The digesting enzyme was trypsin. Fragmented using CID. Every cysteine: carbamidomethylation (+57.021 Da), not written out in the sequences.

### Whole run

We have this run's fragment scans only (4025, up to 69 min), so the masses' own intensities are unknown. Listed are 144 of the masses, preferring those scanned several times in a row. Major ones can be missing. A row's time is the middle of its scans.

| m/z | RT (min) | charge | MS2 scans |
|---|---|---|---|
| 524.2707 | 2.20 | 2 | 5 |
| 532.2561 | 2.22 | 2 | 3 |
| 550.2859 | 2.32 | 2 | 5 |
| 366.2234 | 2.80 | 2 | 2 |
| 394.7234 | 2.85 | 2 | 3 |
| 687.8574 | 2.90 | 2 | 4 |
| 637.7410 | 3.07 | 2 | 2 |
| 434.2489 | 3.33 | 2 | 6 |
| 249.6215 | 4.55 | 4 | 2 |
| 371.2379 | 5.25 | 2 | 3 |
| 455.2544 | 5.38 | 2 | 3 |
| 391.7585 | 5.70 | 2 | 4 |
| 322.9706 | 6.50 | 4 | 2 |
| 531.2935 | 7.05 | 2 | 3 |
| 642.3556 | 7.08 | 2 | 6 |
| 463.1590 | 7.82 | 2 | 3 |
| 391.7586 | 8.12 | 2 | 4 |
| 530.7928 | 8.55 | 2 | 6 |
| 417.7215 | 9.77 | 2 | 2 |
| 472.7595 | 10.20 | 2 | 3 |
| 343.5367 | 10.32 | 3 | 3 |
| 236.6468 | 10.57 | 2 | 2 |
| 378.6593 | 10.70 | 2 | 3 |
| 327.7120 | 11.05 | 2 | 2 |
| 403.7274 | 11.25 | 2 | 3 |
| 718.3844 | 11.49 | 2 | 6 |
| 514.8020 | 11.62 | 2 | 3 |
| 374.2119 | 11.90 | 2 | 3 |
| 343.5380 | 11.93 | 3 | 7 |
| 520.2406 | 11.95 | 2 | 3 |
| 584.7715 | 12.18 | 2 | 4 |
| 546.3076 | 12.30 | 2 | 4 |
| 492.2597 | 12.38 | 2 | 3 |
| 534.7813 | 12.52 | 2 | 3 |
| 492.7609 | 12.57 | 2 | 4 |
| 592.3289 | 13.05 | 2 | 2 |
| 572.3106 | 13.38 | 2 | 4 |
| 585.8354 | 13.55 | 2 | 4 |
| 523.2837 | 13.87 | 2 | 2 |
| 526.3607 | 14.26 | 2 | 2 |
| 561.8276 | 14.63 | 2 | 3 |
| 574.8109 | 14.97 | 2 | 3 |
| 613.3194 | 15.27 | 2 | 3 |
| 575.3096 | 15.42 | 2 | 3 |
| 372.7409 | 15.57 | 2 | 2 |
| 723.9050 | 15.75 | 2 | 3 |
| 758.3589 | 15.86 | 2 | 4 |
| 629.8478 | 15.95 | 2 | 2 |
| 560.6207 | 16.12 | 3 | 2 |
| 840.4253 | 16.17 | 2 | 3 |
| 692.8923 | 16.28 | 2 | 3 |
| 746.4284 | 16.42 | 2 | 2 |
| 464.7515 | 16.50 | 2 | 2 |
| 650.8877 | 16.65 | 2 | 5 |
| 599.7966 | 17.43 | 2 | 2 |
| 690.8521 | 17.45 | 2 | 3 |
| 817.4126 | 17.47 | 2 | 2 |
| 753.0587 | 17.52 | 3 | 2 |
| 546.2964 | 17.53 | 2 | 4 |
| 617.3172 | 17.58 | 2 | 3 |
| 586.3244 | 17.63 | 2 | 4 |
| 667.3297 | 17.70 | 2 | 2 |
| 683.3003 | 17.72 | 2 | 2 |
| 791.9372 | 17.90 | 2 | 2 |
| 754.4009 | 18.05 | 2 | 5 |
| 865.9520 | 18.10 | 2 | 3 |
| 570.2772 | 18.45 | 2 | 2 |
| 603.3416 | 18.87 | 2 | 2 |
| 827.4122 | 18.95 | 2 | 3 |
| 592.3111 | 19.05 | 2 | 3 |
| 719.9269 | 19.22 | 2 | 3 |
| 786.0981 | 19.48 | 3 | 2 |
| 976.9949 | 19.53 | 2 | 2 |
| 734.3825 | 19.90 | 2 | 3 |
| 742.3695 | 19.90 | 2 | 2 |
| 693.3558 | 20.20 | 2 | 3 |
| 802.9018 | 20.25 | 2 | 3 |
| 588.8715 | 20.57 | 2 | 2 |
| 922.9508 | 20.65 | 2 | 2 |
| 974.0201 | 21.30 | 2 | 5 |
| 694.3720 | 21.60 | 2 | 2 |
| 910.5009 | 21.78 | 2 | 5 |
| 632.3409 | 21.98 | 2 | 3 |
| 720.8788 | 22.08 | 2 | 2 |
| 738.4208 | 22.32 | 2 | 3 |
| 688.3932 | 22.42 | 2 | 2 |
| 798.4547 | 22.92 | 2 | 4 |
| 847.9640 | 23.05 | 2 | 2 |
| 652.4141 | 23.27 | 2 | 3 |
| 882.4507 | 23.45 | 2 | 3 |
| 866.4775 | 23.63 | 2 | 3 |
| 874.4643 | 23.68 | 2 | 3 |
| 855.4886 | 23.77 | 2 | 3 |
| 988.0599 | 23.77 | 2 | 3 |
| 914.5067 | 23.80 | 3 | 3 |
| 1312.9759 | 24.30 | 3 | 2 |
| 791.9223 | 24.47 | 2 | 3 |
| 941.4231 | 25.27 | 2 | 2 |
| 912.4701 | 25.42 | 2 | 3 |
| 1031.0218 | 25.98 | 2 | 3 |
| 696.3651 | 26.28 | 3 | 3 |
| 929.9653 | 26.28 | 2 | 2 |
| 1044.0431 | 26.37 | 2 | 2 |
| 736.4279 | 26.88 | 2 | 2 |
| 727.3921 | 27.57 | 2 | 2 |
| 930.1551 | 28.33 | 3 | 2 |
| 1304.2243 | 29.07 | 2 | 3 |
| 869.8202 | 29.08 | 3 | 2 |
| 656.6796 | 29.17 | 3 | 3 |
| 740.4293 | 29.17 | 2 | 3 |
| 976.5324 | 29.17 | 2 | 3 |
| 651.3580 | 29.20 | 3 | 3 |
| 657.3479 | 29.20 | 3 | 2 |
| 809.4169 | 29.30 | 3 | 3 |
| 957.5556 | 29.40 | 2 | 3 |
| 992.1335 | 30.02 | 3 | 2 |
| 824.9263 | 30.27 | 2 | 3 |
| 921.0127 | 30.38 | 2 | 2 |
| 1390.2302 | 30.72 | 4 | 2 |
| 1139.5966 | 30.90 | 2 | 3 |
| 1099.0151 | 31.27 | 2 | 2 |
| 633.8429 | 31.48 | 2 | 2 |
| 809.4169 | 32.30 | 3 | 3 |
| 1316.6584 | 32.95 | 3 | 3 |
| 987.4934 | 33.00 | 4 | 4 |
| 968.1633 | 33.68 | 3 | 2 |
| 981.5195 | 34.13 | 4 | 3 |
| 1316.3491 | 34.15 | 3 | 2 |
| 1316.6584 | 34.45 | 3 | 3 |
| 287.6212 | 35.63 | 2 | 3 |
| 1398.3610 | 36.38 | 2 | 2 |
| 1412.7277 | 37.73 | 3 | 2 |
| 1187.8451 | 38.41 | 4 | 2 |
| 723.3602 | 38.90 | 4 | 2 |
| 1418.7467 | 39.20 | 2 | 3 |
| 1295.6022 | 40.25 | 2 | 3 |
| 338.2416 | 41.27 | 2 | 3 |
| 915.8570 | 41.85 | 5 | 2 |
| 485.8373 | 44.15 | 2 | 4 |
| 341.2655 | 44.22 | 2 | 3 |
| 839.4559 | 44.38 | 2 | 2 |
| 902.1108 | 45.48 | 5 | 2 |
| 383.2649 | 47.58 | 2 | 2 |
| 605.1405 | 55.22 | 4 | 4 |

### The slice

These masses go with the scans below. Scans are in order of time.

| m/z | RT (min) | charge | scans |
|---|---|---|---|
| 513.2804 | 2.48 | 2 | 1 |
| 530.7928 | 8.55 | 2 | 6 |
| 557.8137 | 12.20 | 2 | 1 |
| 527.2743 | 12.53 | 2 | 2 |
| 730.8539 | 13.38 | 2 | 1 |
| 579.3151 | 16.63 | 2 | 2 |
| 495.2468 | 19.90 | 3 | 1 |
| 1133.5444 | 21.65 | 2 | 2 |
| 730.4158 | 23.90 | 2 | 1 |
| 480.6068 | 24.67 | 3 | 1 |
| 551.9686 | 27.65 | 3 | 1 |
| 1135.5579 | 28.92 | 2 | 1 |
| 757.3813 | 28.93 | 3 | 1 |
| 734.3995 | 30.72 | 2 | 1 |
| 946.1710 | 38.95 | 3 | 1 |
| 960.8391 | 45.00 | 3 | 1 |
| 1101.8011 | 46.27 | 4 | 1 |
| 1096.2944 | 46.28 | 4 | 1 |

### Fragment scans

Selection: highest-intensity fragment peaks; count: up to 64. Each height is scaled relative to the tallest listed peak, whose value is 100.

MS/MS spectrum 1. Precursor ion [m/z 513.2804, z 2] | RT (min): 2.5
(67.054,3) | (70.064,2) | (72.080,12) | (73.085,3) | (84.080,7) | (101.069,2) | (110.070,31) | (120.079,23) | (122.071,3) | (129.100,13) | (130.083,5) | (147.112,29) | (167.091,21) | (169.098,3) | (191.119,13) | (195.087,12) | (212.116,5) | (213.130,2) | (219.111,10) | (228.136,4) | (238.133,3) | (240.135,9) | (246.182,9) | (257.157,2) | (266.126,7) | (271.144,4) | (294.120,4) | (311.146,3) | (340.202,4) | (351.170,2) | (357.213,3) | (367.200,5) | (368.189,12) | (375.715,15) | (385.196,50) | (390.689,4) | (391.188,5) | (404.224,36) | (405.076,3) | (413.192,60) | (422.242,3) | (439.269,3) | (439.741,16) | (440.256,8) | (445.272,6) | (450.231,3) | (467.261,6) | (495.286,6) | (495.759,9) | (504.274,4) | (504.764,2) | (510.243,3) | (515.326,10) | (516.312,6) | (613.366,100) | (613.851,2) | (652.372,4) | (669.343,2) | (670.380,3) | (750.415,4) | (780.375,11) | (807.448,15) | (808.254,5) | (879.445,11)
Marked peaks:
ion	m/z
y1	147.11
y2	246.18
y4	445.27
y5	516.31
y6	613.37
y7	750.42
y7^2	375.72
y8	807.45
y8^2	404.22
y9^2	439.74
b2	219.11
b4	413.19
b5	510.24
b8	780.38
b8^2	390.69
b9	879.45
y1-H2O	129.10
y1-NH3	130.08
y3-NH3	357.21
y7-NH3^2	367.20
a2	191.12
a4	385.20
parent-H2O^2	504.27
parent-NH3^2	504.76
internal GH-CO	167.09
internal PA	169.10
internal GH	195.09
internal PAA	240.14
internal PAAQ	368.19
internal PAAQV	467.26
Imm-P	70.06
Imm-V	72.08
Imm-K-NH3	84.08
Imm-Q	101.07
Imm-H	110.07
Imm-F	120.08
Imm-V+i	73.09
Rank 1: FAGHPAAQVK
Confidence: near certain, 99%

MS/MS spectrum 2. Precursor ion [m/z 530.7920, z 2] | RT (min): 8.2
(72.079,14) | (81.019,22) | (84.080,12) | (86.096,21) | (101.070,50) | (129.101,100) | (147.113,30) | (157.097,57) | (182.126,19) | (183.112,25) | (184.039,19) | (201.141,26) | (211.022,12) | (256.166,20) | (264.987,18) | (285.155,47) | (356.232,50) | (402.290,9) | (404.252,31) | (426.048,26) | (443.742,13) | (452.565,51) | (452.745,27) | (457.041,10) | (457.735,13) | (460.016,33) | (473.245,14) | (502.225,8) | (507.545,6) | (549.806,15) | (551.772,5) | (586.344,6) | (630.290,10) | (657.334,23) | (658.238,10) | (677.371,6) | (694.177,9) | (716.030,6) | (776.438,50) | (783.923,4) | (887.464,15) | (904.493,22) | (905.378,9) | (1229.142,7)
Marked peaks:
ion	m/z
y1	147.11
y3	404.25
y5	677.37
y6	776.44
y7	904.49
y7^2	452.75
b2	157.10
b3	285.16
b6	657.33
b8^2	457.74
y7-NH3	887.46
y7-H2O^2	443.74
a2	129.10
Imm-V	72.08
Imm-K-NH3	84.08
Imm-L/I	86.10
Imm-Q	101.07
Rank 1: GVQVCIEKK
Confidence: very likely, 95%

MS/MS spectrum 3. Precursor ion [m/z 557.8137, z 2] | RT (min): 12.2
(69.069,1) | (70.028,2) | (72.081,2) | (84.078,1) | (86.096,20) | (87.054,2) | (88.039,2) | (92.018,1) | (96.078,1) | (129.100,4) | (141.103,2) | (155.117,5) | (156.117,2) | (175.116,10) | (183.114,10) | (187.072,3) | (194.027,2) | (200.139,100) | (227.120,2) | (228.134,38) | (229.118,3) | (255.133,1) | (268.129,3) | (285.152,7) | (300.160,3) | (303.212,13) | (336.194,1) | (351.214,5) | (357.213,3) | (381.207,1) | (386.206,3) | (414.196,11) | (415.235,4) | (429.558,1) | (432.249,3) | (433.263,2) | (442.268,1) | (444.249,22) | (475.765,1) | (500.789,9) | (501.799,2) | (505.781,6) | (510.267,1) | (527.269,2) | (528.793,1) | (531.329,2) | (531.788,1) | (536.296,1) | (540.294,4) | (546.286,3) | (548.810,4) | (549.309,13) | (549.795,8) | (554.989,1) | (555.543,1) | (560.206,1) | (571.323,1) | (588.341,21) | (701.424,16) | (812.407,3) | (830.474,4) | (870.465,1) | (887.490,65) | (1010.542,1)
Marked peaks:
ion	m/z
y1	175.12
y2	303.21
y3	432.25
y4	531.33
y5	588.34
y6	701.42
y6^2	351.21
y7	830.47
y8	887.49
y8^2	444.25
y9^2	500.79
b2	228.13
b3	285.15
b4	414.20
b5	527.27
b8	812.41
y3-NH3	415.24
y5-NH3	571.32
y8-NH3	870.47
b3-NH3	268.13
a1	87.05
a2	200.14
parent-H2O^2	548.81
internal GE	187.07
internal VE	229.12
internal VEK	357.21
Imm-V	72.08
Imm-L/I	86.10
Rank 1: NIGELGVEKR
Confidence: near certain, 99%

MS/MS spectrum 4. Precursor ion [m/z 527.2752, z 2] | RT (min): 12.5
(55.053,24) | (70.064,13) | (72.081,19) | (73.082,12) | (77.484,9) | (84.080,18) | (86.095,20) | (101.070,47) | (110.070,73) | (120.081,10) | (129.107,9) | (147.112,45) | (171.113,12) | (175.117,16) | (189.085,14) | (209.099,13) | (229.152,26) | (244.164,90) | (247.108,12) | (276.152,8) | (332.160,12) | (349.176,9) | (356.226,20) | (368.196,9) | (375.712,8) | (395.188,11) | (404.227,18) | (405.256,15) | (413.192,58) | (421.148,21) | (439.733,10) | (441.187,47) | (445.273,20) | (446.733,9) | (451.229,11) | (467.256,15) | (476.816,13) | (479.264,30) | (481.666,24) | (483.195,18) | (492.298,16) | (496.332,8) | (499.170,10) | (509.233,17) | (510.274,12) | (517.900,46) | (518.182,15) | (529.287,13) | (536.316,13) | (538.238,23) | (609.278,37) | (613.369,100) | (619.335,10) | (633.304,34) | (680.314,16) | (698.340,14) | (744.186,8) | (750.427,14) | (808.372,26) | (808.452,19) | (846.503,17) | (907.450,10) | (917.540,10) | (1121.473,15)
Compared with scan 1, this peptide measures about 27.99 Da heavier. The peaks in common include scan 1's y1, y4, y6, y7, y7^2 and y8^2. Moved by the same mass: scan 1's b2 to 247.11, b4 to 441.19, b5 to 538.24, b8 to 808.37, b9 to 907.45.
Marked peaks:
ion	m/z
y1	147.11
y4	445.27
y6	613.37
y7	750.43
y7^2	375.71
y8^2	404.23
b2	247.11
b4	441.19
b5	538.24
b6	609.28
b7	680.31
b8	808.37
b9	907.45
y2-NH3	229.15
y3-H2O	356.23
a4	413.19
Imm-P	70.06
Imm-V	72.08
Imm-K-NH3	84.08
Imm-Q	101.07
Imm-H	110.07
Imm-F	120.08
Rank 1: [Formyl]-FAGHPAAQVK
Confidence: likely, 80%

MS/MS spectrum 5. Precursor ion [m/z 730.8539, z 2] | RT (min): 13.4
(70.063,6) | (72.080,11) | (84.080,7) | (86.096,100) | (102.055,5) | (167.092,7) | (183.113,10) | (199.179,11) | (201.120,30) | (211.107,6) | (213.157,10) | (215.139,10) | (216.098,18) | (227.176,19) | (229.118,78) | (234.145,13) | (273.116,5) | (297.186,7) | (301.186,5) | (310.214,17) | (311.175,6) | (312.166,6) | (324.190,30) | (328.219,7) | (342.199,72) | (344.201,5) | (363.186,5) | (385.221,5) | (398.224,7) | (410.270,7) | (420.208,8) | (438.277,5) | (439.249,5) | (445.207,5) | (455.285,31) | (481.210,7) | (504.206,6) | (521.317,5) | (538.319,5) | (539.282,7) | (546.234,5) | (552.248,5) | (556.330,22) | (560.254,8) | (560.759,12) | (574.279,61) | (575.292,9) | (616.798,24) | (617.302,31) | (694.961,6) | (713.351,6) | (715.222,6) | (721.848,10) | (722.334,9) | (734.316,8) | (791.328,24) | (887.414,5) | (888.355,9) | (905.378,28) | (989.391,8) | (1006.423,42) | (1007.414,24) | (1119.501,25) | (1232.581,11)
Marked peaks:
ion	m/z
y2	234.15
y3	363.19
y4	420.21
y6	574.28
y7	734.32
y8	791.33
y9	905.38
y10	1006.42
y11	1119.50
y11^2	560.25
y12	1232.58
y12^2	616.80
b2	229.12
b3	342.20
b4	455.29
b5	556.33
b8	887.41
y9-NH3	888.36
y10-NH3	989.39
b2-H2O	211.11
b3-H2O	324.19
b5-H2O	538.32
a1	102.06
a2	201.12
parent-H2O^2	721.85
parent-NH3^2	722.33
internal IL-CO	199.18
internal VI	213.16
internal LT	215.14
internal TN	216.10
internal IL	227.18
internal TNG	273.12
internal ILT-H2O	310.21
internal ILT	328.22
Imm-P	70.06
Imm-V	72.08
Imm-K-NH3	84.08
Imm-L/I	86.10
y12^2+i	617.30
Rank 1: EVILTNGCPGGESK
Confidence: near certain, 99%

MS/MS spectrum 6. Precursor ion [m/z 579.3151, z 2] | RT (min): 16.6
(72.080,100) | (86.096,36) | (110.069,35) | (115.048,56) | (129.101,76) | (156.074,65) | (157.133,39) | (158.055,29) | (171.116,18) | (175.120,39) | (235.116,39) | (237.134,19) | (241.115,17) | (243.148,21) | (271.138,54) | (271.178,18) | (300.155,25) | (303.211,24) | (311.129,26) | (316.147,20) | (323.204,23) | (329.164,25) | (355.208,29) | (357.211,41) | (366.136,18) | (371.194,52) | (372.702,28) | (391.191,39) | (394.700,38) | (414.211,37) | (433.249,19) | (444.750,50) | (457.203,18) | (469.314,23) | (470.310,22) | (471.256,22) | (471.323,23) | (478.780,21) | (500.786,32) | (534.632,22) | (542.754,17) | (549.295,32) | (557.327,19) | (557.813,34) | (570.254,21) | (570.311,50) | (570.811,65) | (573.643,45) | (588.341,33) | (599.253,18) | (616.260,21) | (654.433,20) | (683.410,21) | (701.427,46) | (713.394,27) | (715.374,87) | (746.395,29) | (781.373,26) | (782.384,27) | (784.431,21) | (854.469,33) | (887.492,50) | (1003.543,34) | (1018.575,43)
Relative to scan 3, the neutral mass is about 43.00 Da heavier. The peaks in common include scan 3's y1, y2, y5, y6, y8 and y9^2. Shifted by that mass: that scan's b2 to 271.14, b4 to 457.20.
Marked peaks:
ion	m/z
y1	175.12
y2	303.21
y5	588.34
y6	701.43
y8	887.49
y9^2	500.79
b1	158.06
b2	271.14
b4	457.20
y6-H2O	683.41
b3-NH3	311.13
a2	243.15
parent-H2O^2	570.31
parent-NH3^2	570.81
internal IGE	300.16
internal VEK	357.21
Imm-V	72.08
Imm-L/I	86.10
Rank 1: [Carbamyl]-NIGELGVEKR
Confidence: likely, 80%

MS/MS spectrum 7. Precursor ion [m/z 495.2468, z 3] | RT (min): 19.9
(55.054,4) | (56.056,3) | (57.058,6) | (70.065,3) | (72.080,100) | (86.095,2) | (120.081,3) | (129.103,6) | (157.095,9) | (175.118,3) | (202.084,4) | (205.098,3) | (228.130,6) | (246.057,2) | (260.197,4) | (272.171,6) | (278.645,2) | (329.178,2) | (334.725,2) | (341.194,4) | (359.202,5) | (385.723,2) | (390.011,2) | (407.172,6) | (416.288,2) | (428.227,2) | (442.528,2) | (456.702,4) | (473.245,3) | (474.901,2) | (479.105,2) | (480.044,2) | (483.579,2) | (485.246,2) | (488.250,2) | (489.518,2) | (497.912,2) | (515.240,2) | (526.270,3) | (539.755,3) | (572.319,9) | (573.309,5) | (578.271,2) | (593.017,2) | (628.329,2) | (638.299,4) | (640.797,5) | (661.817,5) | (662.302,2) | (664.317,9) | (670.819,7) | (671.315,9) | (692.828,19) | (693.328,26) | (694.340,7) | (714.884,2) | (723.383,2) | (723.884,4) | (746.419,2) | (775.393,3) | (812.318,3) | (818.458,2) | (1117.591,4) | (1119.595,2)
Marked peaks: nothing assigned
Rank 1: unknown

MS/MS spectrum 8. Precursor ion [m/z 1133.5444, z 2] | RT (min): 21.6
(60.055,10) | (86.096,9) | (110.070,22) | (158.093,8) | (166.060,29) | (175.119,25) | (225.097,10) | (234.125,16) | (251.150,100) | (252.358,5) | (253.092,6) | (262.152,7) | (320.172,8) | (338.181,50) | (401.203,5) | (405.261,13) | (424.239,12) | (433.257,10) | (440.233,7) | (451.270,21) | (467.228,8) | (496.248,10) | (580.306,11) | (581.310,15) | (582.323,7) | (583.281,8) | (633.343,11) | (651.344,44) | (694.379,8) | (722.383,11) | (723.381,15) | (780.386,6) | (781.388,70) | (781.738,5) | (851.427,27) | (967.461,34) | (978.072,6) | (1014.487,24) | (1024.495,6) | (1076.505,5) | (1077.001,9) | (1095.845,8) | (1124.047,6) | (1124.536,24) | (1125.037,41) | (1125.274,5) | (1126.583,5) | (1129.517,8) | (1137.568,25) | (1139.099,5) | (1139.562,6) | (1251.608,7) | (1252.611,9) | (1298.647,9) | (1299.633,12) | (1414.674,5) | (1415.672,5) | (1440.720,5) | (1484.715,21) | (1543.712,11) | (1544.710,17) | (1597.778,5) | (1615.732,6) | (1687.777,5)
Marked peaks:
ion	m/z
y1	175.12
y2	262.15
y4	496.25
y5	583.28
y7	781.39
y8	967.46
y10	1137.57
y11	1252.61
y12	1415.67
y13	1544.71
y14	1615.73
y19^2	1077.00
b2	251.15
b3	338.18
b4	451.27
b5	580.31
b6	651.34
b7	722.38
b8	851.43
b9	1014.49
b10	1129.52
b12	1299.63
y1-NH3	158.09
b3-H2O	320.17
b4-H2O	433.26
b6-H2O	633.34
parent-H2O^2	1124.54
parent-NH3^2	1125.04
internal HS	225.10
internal SIEA	401.20
internal HSIE	467.23
Imm-L/I	86.10
Imm-H	110.07
Rank 1: IHSIEAAEYN[Deamidated]GIWPTSSFSR
Confidence: very likely, 90%
Other contenders: IHSIEAAEYNGIWPTSSFSR as its M+1 isotope (long shot, 10%)
Either deamidation, or the instrument picked a heavier isotope.

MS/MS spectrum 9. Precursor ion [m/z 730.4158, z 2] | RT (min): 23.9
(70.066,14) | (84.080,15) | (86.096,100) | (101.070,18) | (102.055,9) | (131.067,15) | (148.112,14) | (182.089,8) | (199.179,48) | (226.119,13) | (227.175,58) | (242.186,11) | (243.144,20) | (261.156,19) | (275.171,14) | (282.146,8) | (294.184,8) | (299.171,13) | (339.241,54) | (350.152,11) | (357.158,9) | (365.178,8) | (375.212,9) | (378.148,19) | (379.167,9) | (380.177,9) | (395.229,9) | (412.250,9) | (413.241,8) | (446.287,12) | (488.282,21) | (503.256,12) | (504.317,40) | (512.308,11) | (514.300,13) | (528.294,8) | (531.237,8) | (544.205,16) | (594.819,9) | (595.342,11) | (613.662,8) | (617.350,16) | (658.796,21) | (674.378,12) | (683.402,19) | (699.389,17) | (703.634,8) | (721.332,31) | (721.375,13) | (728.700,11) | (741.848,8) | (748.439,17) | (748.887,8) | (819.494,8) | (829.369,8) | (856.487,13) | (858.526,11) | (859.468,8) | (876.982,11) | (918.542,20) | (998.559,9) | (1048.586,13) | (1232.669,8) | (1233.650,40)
Marked peaks:
ion	m/z
y2	261.16
y4	488.28
y6	748.44
y8	918.54
y11	1233.65
b2	227.18
b4	413.24
y2-H2O	243.14
b4-H2O	395.23
a2	199.18
Imm-K-NH3	84.08
Imm-L/I	86.10
Imm-E	102.06
Rank 1: ILGQ[Deamidated]EVAFININK
Confidence: very likely, 85%
Other contenders: ILGQEVAFININK as its M+1 isotope (long shot, 5%)
Either deamidation, or the instrument picked a heavier isotope.

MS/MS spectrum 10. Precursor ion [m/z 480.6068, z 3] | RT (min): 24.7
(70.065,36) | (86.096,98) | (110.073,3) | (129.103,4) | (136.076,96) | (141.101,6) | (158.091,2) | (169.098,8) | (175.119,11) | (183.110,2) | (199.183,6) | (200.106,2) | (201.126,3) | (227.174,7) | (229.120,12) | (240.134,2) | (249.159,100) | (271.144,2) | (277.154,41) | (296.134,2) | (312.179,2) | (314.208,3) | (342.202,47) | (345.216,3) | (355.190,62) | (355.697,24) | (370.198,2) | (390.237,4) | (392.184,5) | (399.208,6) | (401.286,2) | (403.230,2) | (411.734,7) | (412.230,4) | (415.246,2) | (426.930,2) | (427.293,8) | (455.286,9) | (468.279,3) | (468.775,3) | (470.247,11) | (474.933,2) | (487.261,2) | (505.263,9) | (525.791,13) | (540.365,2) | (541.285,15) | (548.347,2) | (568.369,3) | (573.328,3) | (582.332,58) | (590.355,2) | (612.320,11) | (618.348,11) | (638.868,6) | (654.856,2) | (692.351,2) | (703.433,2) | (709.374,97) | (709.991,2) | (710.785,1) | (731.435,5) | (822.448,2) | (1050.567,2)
Marked peaks:
ion	m/z
y1	175.12
y2	312.18
y3	399.21
y3^2	200.11
y4	470.25
y5	541.29
y5^2	271.14
y6	612.32
y7	709.37
y7^2	355.19
y8	822.45
y8^2	411.73
y9^2	468.28
y10	1050.57
y10^2	525.79
y11^2	582.33
y12^2	638.87
b2	277.15
b3	390.24
b4	505.26
b5	618.35
b6	731.44
y1-NH3	158.09
y7-NH3	692.35
y11-H2O^2	573.33
b4-H2O	487.26
a2	249.16
a5	590.36
a6	703.43
parent-NH3^3	474.93
internal PA-CO	141.10
internal PA	169.10
internal LL	227.17
internal LD	229.12
internal PAA	240.13
internal ASH	296.13
internal LLD	342.20
internal LLDL	455.29
Imm-P	70.07
Imm-L/I	86.10
Imm-H	110.07
Imm-Y	136.08
Rank 1: YLLDLLPAAASHR
Confidence: near certain, 99%

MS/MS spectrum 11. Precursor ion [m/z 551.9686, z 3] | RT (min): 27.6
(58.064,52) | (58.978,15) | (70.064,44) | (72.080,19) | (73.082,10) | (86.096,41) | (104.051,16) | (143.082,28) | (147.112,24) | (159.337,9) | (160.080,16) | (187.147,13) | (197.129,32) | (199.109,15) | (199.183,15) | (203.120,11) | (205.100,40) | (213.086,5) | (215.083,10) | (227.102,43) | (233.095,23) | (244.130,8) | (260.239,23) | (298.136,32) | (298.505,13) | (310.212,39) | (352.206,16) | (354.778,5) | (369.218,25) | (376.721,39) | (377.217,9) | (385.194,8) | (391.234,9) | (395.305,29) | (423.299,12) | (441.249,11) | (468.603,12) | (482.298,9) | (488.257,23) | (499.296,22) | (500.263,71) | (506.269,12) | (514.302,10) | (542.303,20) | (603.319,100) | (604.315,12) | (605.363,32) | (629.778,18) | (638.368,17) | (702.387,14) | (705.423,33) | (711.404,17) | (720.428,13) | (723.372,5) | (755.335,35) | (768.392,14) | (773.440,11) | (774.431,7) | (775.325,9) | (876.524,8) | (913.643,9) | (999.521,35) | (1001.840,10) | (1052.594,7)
Marked peaks:
ion	m/z
y1	147.11
y3	391.23
y4	506.27
y5	603.32
y6	702.39
y9	999.52
y9^2	500.26
y13^2	711.40
b2	233.10
b5	542.30
y4-H2O	488.26
b2-H2O	215.08
a2	205.10
internal PVL	310.21
internal PVLL	423.30
Imm-P	70.06
Imm-V	72.08
Imm-L/I	86.10
Imm-M	104.05
Rank 1: MTPVLLPEAVPDIMK
Confidence: near certain, 99%

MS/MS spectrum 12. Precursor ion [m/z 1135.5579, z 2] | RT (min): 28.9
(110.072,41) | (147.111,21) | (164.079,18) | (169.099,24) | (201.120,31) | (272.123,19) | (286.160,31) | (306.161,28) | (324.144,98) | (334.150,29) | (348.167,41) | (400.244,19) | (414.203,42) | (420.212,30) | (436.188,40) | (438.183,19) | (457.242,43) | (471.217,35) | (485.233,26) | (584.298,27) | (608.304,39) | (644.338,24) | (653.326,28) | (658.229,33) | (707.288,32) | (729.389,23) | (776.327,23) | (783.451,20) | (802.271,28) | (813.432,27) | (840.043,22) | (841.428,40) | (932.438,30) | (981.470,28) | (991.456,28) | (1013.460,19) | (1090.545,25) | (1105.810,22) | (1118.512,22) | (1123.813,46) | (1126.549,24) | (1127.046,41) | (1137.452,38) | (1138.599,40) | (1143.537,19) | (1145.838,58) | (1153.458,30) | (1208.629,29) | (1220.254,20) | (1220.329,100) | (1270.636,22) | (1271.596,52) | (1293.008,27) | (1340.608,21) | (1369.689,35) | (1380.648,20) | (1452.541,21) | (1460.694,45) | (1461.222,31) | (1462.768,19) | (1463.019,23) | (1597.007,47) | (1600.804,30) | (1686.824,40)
Marked peaks:
ion	m/z
y1	147.11
y6	783.45
y16	1686.82
b2	324.14
b3	471.22
b4	584.30
b7	841.43
b10	1143.54
b12	1271.60
b17^2	932.44
b5-H2O	653.33
parent-H2O^2	1126.55
parent-NH3^2	1127.05
Imm-H	110.07
Rank 1: HWFLSAVCAAGATDTFQFLK
Confidence: very likely, 90%

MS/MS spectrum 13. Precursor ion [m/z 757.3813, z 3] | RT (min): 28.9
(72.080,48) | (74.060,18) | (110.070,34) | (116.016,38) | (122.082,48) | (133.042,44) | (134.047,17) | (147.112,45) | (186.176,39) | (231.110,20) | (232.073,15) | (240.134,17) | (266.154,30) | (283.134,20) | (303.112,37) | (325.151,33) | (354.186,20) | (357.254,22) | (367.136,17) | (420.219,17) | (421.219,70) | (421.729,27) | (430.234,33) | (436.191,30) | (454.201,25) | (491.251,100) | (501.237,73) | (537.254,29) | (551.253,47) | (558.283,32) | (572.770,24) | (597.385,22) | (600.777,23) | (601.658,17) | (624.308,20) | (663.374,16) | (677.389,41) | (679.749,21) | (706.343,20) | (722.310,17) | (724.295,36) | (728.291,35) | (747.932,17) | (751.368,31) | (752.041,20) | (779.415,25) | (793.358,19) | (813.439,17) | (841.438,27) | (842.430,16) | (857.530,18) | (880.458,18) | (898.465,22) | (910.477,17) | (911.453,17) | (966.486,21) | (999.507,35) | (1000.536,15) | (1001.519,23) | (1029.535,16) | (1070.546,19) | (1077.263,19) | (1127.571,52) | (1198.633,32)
Marked peaks:
ion	m/z
y1	147.11
y1^2	74.06
y7	898.47
y8	999.51
y9	1070.55
y10	1127.57
b7	841.44
b7^2	421.22
b8^2	501.24
b11^2	600.78
y7-H2O	880.46
y8-H2O^2	491.25
y13-H2O^2	706.34
a7	813.44
parent-H2O^3	751.37
internal CAA	303.11
Imm-V	72.08
Imm-H	110.07
Imm-C(cam)	133.04
Rank 1: HWFLSAVCAAGATDTFQFLK
Confidence: very likely, 90%

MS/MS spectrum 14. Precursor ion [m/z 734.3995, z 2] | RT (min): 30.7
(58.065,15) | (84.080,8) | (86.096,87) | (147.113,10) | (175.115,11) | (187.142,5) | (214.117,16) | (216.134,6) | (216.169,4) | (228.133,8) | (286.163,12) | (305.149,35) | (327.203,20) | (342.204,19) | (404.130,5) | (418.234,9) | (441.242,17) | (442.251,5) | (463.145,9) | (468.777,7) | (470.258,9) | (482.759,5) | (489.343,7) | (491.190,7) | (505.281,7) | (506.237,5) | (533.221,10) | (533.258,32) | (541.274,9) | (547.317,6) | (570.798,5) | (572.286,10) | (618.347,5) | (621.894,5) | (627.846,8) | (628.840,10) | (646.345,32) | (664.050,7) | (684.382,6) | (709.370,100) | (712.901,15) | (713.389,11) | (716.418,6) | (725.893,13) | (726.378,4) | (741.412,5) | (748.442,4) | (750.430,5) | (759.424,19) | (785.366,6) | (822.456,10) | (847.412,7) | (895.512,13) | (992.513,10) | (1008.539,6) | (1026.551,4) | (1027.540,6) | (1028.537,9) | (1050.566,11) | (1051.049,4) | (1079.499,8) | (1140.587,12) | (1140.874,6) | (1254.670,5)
Relative to scan 10, this peptide measures about 27.99 Da heavier. Recurring here: scan 10's y5, y7, y8 and y10. Shifted by that mass: that scan's b4 to 533.26, b5 to 646.35, b6 to 759.42.
Marked peaks:
ion	m/z
y5	541.27
y7	709.37
y8	822.46
y10	1050.57
b2	305.15
b3	418.23
b4	533.26
b5	646.35
b6	759.42
b6-H2O	741.41
a5	618.35
parent-NH3^2	725.89
internal AAA	214.12
internal LLD	342.20
Imm-L/I	86.10
Rank 1: [Formyl]-YLLDLLPAAASHR
Confidence: likely, 80%

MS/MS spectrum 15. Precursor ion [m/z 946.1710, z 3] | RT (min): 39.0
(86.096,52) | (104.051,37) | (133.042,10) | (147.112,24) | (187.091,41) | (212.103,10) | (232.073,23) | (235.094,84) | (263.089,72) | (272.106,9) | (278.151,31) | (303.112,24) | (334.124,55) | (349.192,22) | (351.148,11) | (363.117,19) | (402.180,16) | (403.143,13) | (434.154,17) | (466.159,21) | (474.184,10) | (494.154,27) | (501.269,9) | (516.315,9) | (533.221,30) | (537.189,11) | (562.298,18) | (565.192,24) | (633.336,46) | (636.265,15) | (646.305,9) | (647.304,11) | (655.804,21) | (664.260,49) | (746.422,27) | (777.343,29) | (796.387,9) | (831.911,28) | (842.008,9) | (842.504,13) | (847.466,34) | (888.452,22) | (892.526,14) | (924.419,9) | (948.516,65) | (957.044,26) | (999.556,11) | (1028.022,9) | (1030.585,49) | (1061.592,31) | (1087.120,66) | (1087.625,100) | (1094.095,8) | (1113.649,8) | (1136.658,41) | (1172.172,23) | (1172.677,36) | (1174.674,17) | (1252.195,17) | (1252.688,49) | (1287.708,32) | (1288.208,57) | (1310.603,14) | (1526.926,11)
Marked peaks:
ion	m/z
y1	147.11
y2	278.15
y3	349.19
y5	562.30
y6	633.34
y7	746.42
y8	847.47
y9	948.52
y10	1061.59
y11	1174.67
y16^2	842.01
y17^2	892.53
y18^2	957.04
y19^2	1030.59
y20^2	1087.12
y21^2	1136.66
y22^2	1172.17
y23^2	1252.20
y24^2	1287.71
b2	263.09
b3	334.12
b4	494.15
b5	565.19
b6	664.26
b7	777.34
b8	924.42
b11	1310.60
b11^2	655.80
b14^2	796.39
b15^2	831.91
b16^2	888.45
a2	235.09
a4	466.16
a6	636.27
internal AC	232.07
internal ACA	303.11
internal MAC	363.12
internal ACAV	402.18
internal MACA	434.15
Imm-L/I	86.10
Imm-M	104.05
Imm-C(cam)	133.04
y16^2+i	842.50
y20^2+i	1087.63
y22^2+i	1172.68
y23^2+i	1252.69
y24^2+i	1288.21
Rank 1: MMACAVIFETRPALALITTIANVAMK
Confidence: near certain, 99%

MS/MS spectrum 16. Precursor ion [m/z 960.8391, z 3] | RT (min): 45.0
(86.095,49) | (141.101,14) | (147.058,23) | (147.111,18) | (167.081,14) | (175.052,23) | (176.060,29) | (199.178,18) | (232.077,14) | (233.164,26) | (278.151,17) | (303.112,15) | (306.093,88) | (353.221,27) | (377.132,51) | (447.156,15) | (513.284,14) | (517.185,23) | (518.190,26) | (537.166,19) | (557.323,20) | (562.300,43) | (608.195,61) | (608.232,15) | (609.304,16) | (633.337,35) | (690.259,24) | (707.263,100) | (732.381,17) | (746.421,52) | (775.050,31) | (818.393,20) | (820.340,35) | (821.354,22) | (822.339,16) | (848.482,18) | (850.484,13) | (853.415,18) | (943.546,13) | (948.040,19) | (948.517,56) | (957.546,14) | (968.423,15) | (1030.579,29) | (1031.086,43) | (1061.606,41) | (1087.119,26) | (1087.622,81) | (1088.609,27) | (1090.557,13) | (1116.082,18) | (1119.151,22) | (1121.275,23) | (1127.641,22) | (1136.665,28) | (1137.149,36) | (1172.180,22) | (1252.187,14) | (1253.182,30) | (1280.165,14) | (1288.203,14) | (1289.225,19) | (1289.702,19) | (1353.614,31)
Relative to scan 15, this peptide measures about 44.00 Da heavier. The peaks in common include that scan's y7, y9, y10, y19^2, y20^2, y21^2, y22^2 and y23^2. Shifted by that mass, divided by the ion's charge: that scan's b14^2 to 818.39.
Marked peaks:
ion	m/z
y1	147.11
y2	278.15
y5	562.30
y6	633.34
y7	746.42
y9	948.52
y10	1061.61
y19^2	1030.58
y20^2	1087.12
y21^2	1136.67
y22^2	1172.18
y23^2	1252.19
b14^2	818.39
y18-H2O^2	948.04
y21-H2O^2	1127.64
b20-NH3^2	1116.08
internal ACA	303.11
Imm-L/I	86.10
y19^2+i	1031.09
Rank 1: [Formyl]-MM[Oxidation]ACAVIFETRPALALITTIANVAMK
Confidence: toss-up, 60%
Other contenders: [Formyl]-M[Oxidation]MACAVIFETRPALALITTIANVAMK (long shot, 15%)
Positional isomers that this scan does not fully resolve.

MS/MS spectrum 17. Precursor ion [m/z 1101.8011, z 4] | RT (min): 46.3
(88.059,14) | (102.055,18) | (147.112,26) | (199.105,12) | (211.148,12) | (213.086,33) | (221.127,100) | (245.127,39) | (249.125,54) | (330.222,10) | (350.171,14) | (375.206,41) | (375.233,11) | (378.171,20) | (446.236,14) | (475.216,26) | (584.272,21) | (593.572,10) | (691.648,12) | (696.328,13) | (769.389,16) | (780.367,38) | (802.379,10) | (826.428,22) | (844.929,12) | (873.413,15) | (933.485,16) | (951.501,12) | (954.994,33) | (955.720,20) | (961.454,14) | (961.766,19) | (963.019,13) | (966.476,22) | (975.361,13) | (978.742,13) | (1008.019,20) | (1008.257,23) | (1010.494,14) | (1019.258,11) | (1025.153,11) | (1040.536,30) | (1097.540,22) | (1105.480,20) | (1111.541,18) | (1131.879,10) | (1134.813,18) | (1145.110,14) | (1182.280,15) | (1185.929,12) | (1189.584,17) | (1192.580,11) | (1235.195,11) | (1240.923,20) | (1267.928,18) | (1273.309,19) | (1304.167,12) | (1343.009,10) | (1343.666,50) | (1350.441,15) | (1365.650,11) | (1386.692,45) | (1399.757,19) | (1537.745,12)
Marked peaks: nothing assigned
Rank 1: unknown

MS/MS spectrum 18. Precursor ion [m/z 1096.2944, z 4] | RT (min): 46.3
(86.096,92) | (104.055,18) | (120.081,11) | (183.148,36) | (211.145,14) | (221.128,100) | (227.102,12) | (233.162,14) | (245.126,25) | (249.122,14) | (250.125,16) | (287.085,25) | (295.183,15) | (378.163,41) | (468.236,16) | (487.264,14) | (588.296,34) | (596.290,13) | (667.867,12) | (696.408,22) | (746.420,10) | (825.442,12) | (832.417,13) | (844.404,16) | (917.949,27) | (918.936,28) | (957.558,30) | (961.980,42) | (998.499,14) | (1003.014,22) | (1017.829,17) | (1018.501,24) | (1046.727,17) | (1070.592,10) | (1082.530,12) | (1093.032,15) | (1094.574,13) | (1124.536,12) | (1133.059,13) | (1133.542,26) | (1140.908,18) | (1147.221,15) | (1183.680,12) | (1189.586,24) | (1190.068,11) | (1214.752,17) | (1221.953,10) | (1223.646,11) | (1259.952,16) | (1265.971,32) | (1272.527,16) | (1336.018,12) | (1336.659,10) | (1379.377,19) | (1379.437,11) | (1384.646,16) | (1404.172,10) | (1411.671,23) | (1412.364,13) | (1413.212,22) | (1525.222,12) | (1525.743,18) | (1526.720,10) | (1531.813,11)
Marked peaks:
ion	m/z
y14^2	844.40
y15^2	917.95
y18^2	1082.53
y19^2	1133.06
y20^2	1189.59
y24^2	1411.67
y26^2	1525.22
b2	249.12
b3	378.16
b5	588.30
b7	832.42
y19-NH3^2	1124.54
a2	221.13
internal PLPFLQ	696.41
internal PFLQFI	746.42
Imm-L/I	86.10
Imm-M	104.06
Imm-F	120.08
Rank 1: TFEPLPFLQFINLGCNLLTELSFGTFQAWHGMQFLHK
Confidence: very likely, 90%

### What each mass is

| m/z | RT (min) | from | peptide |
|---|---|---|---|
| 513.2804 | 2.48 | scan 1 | FAGHPAAQVK |
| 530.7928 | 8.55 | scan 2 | GVQVCIEKK |
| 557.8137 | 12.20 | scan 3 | NIGELGVEKR |
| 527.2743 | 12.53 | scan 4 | [Formyl]-FAGHPAAQVK (uncertain) |
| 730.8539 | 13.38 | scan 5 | EVILTNGCPGGESK |
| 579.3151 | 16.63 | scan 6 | [Carbamyl]-NIGELGVEKR (uncertain) |
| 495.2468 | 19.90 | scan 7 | unassigned |
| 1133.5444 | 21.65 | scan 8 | IHSIEAAEYN[Deamidated]GIWPTSSFSR |
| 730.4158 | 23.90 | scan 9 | ILGQ[Deamidated]EVAFININK |
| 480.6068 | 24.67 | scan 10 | YLLDLLPAAASHR |
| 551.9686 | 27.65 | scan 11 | MTPVLLPEAVPDIMK |
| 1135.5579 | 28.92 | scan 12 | HWFLSAVCAAGATDTFQFLK |
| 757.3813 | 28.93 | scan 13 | HWFLSAVCAAGATDTFQFLK |
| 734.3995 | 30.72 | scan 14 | [Formyl]-YLLDLLPAAASHR (uncertain) |
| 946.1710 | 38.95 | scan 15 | MMACAVIFETRPALALITTIANVAMK |
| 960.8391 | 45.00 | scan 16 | [Formyl]-MM[Oxidation]ACAVIFETRPALALITTIANVAMK (uncertain) |
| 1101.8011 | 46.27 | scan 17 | unassigned |
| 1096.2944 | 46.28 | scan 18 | TFEPLPFLQFINLGCNLLTELSFGTFQAWHGMQFLHK |